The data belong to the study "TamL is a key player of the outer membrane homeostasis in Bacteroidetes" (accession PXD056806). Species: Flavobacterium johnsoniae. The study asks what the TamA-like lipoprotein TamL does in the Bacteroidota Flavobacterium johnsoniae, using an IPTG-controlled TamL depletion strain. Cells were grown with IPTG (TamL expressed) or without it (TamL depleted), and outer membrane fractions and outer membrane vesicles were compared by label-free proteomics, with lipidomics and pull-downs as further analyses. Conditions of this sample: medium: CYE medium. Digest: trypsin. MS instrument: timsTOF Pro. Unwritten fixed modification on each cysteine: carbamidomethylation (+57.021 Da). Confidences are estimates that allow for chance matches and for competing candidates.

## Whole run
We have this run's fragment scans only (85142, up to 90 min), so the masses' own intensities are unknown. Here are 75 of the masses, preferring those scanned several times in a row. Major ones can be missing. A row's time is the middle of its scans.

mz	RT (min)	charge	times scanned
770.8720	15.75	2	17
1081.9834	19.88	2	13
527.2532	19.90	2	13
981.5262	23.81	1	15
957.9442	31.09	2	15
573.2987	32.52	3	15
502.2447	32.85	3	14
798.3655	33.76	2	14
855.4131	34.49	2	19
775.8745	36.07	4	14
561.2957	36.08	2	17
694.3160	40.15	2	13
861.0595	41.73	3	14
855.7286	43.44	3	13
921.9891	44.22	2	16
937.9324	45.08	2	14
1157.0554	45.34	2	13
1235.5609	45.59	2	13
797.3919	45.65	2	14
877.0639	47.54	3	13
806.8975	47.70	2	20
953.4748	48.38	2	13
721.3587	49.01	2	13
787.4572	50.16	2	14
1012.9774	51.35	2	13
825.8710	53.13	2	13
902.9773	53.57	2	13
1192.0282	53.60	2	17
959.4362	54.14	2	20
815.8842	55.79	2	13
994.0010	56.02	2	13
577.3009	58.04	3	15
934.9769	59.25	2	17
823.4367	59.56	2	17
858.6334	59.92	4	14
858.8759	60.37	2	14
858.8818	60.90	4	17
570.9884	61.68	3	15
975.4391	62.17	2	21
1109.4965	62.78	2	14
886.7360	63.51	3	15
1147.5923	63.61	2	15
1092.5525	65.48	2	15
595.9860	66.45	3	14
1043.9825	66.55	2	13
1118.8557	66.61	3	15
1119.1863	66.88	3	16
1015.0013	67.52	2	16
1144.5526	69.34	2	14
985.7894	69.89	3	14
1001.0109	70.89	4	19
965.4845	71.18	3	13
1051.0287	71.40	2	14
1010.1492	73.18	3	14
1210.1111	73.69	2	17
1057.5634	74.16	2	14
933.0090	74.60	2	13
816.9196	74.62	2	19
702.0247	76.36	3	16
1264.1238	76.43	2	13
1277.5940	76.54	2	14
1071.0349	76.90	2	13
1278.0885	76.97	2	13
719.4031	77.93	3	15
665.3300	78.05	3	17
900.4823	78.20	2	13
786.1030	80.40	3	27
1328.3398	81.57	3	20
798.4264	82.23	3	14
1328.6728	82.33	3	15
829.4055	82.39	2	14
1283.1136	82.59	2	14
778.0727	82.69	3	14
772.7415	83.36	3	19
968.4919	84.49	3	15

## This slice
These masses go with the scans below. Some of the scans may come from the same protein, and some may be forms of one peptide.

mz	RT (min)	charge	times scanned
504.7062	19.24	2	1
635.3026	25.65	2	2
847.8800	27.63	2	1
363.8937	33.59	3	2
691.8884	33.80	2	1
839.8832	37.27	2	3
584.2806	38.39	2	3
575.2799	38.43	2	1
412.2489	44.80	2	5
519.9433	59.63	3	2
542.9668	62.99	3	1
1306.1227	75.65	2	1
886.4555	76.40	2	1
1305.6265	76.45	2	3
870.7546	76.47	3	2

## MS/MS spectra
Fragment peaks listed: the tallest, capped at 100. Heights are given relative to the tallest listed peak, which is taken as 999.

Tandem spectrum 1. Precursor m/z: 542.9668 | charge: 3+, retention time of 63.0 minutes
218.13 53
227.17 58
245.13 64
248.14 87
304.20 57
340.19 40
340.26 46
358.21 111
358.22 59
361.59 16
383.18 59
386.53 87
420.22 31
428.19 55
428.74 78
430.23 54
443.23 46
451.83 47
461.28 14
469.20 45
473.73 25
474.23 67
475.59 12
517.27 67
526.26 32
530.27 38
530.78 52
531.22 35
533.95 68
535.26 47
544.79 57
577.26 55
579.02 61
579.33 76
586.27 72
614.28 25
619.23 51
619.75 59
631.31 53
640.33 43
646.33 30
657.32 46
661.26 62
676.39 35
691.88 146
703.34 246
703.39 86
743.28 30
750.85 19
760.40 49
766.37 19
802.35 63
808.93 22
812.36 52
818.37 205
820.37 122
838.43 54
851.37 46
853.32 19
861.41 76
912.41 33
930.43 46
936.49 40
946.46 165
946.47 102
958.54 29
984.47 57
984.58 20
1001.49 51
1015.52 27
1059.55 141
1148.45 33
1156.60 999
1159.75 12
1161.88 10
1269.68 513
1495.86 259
Annotated peaks: y10 (1156.60), y11 (1269.68), y13 (1495.86), y6 (703.34), y7 (818.37), y8 (946.46), y12++ (691.88), y9 (1059.55), y4 (517.27), b2 (245.13), b3 (358.22), internal LI (227.17), internal LII (340.26), internal PIKDGE (640.33), y9++ (530.27), y5 (646.33), y8++ (473.73)
Sequence: MLIIPIKDGENIDR (confidence 99%)

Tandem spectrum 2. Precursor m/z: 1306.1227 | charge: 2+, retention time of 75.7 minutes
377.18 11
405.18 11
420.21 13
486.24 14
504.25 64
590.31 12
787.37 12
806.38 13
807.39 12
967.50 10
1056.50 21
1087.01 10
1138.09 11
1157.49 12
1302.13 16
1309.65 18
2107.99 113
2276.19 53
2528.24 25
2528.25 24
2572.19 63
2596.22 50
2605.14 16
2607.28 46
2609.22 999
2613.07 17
Annotated peaks: y18 (2107.99), b5 (504.25), b5-H2O (486.24), y7 (806.38), y3 (420.21), b7 (787.37), y5 (590.31), b4 (405.18), a4 (377.18)
Sequence: MTTAVPWQSQNYGDLITN[Deamidated]GINMR (confidence 85%) or other (confidence 15%)

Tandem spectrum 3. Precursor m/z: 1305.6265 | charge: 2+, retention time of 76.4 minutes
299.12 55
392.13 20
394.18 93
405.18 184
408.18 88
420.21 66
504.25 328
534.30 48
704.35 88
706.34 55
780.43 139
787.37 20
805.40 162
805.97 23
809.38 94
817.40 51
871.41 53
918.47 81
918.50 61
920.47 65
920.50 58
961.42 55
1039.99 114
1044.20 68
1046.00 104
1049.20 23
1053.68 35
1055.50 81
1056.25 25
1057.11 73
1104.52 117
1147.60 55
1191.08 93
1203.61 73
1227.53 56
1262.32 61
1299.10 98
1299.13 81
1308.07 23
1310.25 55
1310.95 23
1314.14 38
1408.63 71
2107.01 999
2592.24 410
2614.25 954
Relative to scan 2, this peptide measures about 0.99 Da lighter. Shared peaks include that scan's b4, b5 and b7. Shifted by that mass: that scan's y7 to 805.40, y18 to 2107.01.
Annotated peaks: y18 (2107.01), b5 (504.25), b4 (405.18), y7 (805.40), y6 (704.35), y8 (918.47), y11 (1203.61), b11-NH3 (1227.53), b7 (787.37)
Sequence: MTTAVPWQSQNYGDLITNGINMR (confidence 90%)

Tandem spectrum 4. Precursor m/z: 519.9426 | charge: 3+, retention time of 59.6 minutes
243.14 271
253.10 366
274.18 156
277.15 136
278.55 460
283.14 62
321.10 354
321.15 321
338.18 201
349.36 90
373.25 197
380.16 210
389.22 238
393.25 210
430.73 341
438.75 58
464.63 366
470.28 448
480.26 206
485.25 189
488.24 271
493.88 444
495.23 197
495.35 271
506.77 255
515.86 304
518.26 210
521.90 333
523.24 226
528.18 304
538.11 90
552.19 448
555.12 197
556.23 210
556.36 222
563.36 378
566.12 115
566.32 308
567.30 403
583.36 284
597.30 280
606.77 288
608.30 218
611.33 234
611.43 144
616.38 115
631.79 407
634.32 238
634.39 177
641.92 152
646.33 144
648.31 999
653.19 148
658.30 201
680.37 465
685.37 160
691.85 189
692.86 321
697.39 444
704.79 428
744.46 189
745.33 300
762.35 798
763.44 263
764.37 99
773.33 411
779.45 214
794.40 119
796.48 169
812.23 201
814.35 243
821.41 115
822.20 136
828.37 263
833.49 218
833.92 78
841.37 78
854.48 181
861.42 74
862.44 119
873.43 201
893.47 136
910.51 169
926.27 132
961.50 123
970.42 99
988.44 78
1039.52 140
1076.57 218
Annotated peaks: y4 (648.31), y5 (762.35), b6-NH3 (680.37), b4 (470.28), b6 (697.39), y2-NH3 (321.15), b5-NH3 (566.32), y5-NH3 (745.33), b5 (583.36), y7++ (488.24), b7-NH3 (779.45), y2 (338.18), y3 (485.25), b7 (796.48), b8 (910.51), y6 (861.42)
Sequence: KNLNLNVNYFYR (confidence 99%)

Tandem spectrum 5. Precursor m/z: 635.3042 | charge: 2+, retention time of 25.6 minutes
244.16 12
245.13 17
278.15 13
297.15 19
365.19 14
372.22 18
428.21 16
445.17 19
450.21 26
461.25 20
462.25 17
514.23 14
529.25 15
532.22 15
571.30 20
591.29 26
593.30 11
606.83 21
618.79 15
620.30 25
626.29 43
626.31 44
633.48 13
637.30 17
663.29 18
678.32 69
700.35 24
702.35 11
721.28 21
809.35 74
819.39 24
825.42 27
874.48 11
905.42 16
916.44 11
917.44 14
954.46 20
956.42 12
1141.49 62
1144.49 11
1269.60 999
Annotated peaks: precursor (1269.60), y7 (809.35), y6 (678.32), y10 (1141.49), precursor-H2O++ (626.29), y5 (591.29), b4 (461.25), b3-NH3 (297.15), b8 (905.42), y3 (365.19), y2 (278.15), y8 (956.42)
Sequence: KGQFMSPESMK (confidence 99%)

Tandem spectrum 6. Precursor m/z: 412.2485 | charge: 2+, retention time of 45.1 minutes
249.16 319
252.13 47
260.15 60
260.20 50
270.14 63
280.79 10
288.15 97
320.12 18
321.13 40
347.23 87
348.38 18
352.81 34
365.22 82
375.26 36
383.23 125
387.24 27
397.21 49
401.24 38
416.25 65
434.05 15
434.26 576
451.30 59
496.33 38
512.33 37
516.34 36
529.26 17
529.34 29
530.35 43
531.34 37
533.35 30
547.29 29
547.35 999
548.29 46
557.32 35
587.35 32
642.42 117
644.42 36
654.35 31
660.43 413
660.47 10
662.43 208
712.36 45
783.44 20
Annotated peaks: y5 (547.35), y4 (434.26), y6 (660.43), a2 (249.16), y6-H2O (642.42), y3 (347.23), y4-H2O (416.25), y2 (260.20), y5-H2O (529.34)
Sequence: YLISSLK (confidence 99%)

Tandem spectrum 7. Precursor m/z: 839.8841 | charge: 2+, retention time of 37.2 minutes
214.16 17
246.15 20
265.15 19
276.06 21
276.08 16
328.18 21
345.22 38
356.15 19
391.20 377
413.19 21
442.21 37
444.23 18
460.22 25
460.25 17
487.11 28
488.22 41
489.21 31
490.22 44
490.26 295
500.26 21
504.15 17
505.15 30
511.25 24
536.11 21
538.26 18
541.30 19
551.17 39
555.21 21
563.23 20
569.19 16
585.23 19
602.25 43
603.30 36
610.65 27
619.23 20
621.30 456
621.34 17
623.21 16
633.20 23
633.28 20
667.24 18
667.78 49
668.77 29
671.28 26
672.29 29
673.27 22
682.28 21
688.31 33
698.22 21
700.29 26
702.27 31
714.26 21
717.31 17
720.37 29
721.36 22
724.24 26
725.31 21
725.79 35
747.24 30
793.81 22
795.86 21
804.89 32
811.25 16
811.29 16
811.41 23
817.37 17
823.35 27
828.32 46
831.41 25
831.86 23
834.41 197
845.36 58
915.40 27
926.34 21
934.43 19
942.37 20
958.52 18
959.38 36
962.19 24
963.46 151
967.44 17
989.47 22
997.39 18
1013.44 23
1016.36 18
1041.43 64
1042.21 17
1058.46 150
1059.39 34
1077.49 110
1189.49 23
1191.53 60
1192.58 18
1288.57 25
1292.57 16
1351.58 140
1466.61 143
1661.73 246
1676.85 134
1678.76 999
Annotated peaks: precursor (1678.76), y5 (621.30), y3 (391.20), y4 (490.26), y7 (834.41), y8 (963.46), b9 (1058.46), y12 (1466.61), y11 (1351.58), y9 (1077.49), b9-NH3 (1041.43), y10 (1191.53), b7 (845.36), y11-NH3++ (667.78), b7-NH3 (828.32), b5 (602.25), b4 (488.22), y5-H2O (603.30), b8 (959.38), y6 (720.37), a4 (460.22), b11 (1288.57), b10 (1189.49), internal DC (276.06), b3 (328.18), b8-NH3 (942.37), b5-NH3 (585.23), internal NVMV (444.23), internal DCNN (504.15)
Sequence: VLDCNNENVMVTDR (confidence 99%)

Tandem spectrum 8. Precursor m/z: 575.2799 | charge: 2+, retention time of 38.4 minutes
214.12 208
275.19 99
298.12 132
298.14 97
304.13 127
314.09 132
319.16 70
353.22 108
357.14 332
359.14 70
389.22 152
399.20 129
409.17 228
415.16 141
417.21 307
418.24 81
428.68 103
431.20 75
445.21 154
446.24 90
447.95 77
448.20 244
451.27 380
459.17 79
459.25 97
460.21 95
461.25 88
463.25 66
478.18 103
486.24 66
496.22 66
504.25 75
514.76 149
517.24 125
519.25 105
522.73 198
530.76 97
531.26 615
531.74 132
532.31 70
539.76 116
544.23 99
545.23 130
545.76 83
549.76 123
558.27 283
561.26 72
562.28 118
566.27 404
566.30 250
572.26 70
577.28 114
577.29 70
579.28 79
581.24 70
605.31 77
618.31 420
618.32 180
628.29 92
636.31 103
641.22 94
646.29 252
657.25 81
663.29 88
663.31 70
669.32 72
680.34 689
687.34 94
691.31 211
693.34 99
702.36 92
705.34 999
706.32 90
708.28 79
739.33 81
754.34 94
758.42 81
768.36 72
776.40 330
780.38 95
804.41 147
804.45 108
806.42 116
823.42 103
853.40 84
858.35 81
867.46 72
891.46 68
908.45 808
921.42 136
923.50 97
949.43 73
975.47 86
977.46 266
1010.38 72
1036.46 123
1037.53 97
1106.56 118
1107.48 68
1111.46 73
Annotated peaks: y7 (705.34), y6 (618.31), precursor-H2O++ (566.27), a4 (417.21), y4 (448.20), b4 (445.21), y9 (921.42), y10 (1036.46), b3 (298.14), y7-H2O (687.34)
Sequence: IDS[Dehydrated]FSGIGDEK (confidence 60%) or IDSFS[Dehydrated]GIGDEK (confidence 20%) or ID[Dehydrated]SFSGIGDEK (confidence 5%)

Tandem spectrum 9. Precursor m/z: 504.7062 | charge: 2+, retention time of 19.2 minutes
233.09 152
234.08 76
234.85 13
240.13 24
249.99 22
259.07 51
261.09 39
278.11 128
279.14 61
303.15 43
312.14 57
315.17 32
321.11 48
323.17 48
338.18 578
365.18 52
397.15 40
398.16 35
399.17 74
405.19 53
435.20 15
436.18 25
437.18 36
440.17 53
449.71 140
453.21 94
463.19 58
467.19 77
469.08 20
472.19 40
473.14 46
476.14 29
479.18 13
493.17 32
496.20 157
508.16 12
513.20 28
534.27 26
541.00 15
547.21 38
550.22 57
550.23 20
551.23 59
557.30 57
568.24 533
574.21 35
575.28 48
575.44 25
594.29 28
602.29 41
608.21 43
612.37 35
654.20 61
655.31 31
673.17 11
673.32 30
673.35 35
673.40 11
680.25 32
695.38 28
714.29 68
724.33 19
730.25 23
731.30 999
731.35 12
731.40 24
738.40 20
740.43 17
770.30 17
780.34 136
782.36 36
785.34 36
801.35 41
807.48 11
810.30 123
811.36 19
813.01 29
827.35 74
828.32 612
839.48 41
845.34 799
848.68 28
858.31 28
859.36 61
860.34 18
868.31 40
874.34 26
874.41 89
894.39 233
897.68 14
Annotated peaks: y5 (731.30), y6 (845.34), y6-NH3 (828.32), y2 (338.18), y4 (568.24), precursor-NH3++ (496.20), b2 (278.11), y3 (453.21), b5-NH3 (654.20), y4-H2O (550.22), b2-NH3 (261.09), y3-NH3 (436.18), y3-H2O (435.20)
Sequence: YNYDDYR (confidence 99%)

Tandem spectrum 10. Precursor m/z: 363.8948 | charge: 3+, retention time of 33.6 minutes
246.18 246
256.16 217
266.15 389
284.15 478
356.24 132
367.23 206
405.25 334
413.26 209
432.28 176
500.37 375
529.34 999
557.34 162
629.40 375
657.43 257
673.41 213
Annotated peaks: y5 (529.34), y6 (657.43), y2 (246.18), y5-H2O++ (256.16), y4 (432.28)
Sequence: TAFIKPSVVK (confidence 90%)

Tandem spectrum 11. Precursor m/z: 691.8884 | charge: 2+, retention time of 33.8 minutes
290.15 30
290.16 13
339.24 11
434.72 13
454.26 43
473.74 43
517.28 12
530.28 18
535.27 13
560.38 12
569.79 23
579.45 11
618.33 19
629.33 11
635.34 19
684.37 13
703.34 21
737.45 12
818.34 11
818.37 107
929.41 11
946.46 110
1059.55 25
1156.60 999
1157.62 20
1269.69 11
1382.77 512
Compared with scan 1, this peptide measures about 244.12 Da lighter. Recurring here: scan 1's y6, y7, y8, y8++, y9, y9++, y10 and y11.
Annotated peaks: y10 (1156.60), precursor (1382.77), y8 (946.46), y7 (818.37), internal PIKD (454.26), y8++ (473.74), y2 (290.15), y9 (1059.55), y10-H2O++ (569.79), y6 (703.34), y11++ (635.34), y9++ (530.28), b7 (737.45), y4 (517.28), internal PIK (339.24), y11 (1269.69)
Sequence: IIPIKDGENIDR (confidence 99%)

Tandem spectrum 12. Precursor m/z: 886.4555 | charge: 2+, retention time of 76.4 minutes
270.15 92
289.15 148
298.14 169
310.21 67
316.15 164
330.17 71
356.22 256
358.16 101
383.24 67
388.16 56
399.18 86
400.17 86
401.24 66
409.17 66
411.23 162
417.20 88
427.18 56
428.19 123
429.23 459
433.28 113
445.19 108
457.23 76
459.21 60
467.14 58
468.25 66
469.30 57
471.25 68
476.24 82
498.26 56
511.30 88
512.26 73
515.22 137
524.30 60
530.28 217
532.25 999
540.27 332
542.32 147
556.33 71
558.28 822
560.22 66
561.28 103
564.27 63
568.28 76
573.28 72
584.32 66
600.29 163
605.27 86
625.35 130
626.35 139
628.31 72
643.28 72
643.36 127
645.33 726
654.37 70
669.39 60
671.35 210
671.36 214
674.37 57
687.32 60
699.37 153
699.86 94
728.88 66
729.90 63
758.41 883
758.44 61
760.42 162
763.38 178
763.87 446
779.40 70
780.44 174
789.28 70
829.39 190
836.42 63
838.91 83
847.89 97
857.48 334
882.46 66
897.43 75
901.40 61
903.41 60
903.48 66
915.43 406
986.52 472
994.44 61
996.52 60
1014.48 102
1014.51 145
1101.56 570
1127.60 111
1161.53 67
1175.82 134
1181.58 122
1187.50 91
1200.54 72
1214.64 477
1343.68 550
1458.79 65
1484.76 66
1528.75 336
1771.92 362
Annotated peaks: y4 (532.25), y6 (758.41), b5 (558.28), y5 (645.33), y9 (1101.56), y11 (1343.68), y10 (1214.64), y8 (986.52), b4 (429.23), b8 (915.43), y7 (857.48), b5-H2O (540.27), internal IIE (356.22), a5 (530.28), b6 (671.36), b3-H2O (298.14), b3 (316.15), b4-H2O (411.23), b9 (1014.51), y4-NH3 (515.22), a6 (643.36), internal EID (358.16), internal IDEV (457.23), b8-H2O (897.43), y5-NH3 (628.31), internal IEID (471.25), a4 (401.24), y12++ (728.88), internal IIEI (469.30)
Sequence: DSIIEIDEVIINENR (confidence 99%)

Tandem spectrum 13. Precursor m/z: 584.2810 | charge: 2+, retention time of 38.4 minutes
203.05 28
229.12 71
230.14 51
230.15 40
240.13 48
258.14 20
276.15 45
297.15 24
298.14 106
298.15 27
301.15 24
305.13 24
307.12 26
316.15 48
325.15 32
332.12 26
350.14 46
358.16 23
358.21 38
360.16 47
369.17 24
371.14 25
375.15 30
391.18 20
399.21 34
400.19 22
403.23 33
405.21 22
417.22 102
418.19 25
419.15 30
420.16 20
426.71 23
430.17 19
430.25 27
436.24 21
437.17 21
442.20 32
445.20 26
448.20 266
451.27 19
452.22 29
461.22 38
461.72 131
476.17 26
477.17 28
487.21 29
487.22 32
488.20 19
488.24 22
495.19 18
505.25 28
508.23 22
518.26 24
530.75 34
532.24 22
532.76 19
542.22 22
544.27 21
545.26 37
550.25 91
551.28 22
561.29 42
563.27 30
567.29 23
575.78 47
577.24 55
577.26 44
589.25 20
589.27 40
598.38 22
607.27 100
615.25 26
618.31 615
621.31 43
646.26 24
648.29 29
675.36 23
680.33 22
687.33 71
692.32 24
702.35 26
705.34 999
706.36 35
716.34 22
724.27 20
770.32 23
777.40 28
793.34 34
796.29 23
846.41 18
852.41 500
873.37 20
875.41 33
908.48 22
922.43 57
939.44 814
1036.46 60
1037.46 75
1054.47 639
Annotated peaks: y7 (705.34), y9 (939.44), y10 (1054.47), y6 (618.31), y8 (852.41), y4 (448.20), b3-H2O (298.14), b6 (607.27), b5 (550.25), y10-H2O isotope (1037.46), y7-H2O (687.33), b2 (229.12), y10-H2O (1036.46), b3 (316.15), y2 (276.15), y5 (561.29), y9-H2O++ (461.22), b4-H2O (445.20), b7-H2O (702.35), y8-NH3++ (418.19), y8++ (426.71), internal FSGI (405.21), b5-H2O (532.24), internal DSFS (437.17), y2-H2O (258.14), y3 (391.18)
Sequence: IDSFSGIGDEK (confidence 99%)

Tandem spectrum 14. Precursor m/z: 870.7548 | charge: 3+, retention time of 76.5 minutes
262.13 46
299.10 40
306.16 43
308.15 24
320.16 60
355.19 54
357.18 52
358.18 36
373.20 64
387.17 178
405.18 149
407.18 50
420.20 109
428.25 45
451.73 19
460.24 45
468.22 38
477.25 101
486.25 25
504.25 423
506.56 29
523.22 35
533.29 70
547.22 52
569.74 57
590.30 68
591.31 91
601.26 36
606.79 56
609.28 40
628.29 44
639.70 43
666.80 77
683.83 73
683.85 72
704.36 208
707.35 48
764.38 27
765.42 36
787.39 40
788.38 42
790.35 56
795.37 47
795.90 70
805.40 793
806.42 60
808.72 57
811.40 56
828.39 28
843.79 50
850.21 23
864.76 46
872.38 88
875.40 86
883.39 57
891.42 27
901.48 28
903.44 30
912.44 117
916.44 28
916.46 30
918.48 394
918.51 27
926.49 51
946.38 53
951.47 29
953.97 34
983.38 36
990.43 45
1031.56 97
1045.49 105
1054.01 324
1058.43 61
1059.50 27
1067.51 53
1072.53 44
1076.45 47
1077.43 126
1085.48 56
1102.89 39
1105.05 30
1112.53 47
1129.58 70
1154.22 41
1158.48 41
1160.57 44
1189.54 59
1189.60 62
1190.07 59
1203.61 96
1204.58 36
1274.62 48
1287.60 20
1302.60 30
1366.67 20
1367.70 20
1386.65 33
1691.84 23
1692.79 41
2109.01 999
The same neutral mass as scan 3, at another charge and at about the same time. The peaks in common include that scan's b4, b5, b7, y6, y7, y8 and y11.
Annotated peaks: y7 (805.40), b5 (504.25), y8 (918.48), y18++ (1054.01), y6 (704.36), b4-H2O (387.17), b4 (405.18), y16++ (912.44), y3 (420.20), y18-NH3++ (1045.49), y9 (1031.56), y11 (1203.61), y12++ (683.83), y4 (533.29), y14-H2O++ (795.90), y10-NH3 (1129.58), y5 (590.30), internal TTAV (373.20), y21++ (1189.60), b10-H2O (1112.53), precursor-H2O+++ (864.76), y2 (306.16), y7-NH3 (788.38), b15 (1692.79), b7 (787.39), y16-H2O++ (903.44), y12 (1366.67)
Sequence: MTTAVPWQSQNYGDLITNGINMR (confidence 99%)

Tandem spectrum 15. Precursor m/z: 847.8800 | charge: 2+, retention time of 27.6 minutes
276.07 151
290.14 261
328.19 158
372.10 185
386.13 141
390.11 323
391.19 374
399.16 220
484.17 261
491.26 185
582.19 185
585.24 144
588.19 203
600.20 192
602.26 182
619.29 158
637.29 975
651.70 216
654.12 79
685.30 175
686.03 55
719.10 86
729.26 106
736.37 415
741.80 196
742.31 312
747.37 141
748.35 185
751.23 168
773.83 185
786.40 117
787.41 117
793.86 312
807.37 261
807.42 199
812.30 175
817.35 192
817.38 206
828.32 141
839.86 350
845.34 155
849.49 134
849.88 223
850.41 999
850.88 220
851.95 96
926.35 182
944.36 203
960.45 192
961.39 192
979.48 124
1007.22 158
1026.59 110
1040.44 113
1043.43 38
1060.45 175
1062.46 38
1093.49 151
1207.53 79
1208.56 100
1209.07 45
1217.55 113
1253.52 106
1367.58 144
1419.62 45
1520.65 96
Relative to scan 7, this peptide measures about 15.99 Da heavier. Recurring here: scan 7's b3, b5 and y3. Moved by the same mass: that scan's y5 to 637.29, y6 to 736.37, y7 to 850.41, y9 to 1093.49, y10 to 1207.53.
Annotated peaks: y7 (850.41), y5 (637.29), y6 (736.37), y3 (391.19), internal DCN (390.11), y12++ isotope (742.31), y2 (290.14), y12++ (741.80), a7 (817.35), b5 (602.26), b3 (328.19), y5-H2O (619.29), b7 (845.34), y9 (1093.49), b5-NH3 (585.24), y11 (1367.58), b7-NH3 (828.32), y7-CH4SO (786.40), y7-CH4SO isotope (787.41), b9-H2O (1040.44), b13 (1520.65), y10 (1207.53)
Sequence: VLDCNNENVM[Oxidation]VTDR (confidence 99%)

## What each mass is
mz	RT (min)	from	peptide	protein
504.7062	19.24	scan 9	YNYDDYR	TonB-dependent receptor (A5FAE6)
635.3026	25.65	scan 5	KGQFMSPESMK	3-deoxy-8-phosphooctulonate synthase (A0A1M5M6D2)
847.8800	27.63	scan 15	VLDCNNENVM[Oxidation]VTDR	3-deoxy-8-phosphooctulonate synthase (A0A1M5M6D2)
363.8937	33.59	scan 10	TAFIKPSVVK	rpsU
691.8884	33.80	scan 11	IIPIKDGENIDR	rpsU
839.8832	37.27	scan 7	VLDCNNENVMVTDR	3-deoxy-8-phosphooctulonate synthase (A0A1M5M6D2)
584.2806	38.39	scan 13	IDSFSGIGDEK	3-deoxy-8-phosphooctulonate synthase (A0A1M5M6D2)
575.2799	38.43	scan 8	IDS[Dehydrated]FSGIGDEK (site uncertain)	3-deoxy-8-phosphooctulonate synthase (A0A1M5M6D2)
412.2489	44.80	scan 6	YLISSLK	TonB-dependent receptor (A5FAE6)
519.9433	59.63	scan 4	KNLNLNVNYFYR	TonB-dependent receptor (A5FAE6)
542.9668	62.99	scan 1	MLIIPIKDGENIDR	rpsU
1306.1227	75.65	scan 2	MTTAVPWQSQNYGDLITN[Deamidated]GINMR	TonB-dependent receptor (A5FAE6)
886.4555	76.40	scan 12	DSIIEIDEVIINENR	TonB-dependent receptor (A5FAE6)
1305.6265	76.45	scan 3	MTTAVPWQSQNYGDLITNGINMR	TonB-dependent receptor (A5FAE6)
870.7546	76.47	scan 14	MTTAVPWQSQNYGDLITNGINMR	TonB-dependent receptor (A5FAE6)

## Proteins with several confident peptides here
- Scans 1, 10 and 11: 3 peptides of Small ribosomal subunit protein bS21 (rpsU, A5FIL0). These scans cover residues 1-14 and 36-45 of its 64 residues.
- Scans 2, 3, 4, 6, 9, 12 and 14: 5 peptides of TonB-dependent receptor (Fjoh_4821, A5FAE6). These scans cover residues 23-37, 294-300, 453-464, 475-497 and 534-540 of its 621 residues.
- Scans 5, 7, 8, 13 and 15: 3 peptides of 3-deoxy-8-phosphooctulonate synthase (SAMN05444388_10462, A0A1M5M6D2). These scans cover residues 75-85, 148-158 and 164-177 of its 283 residues.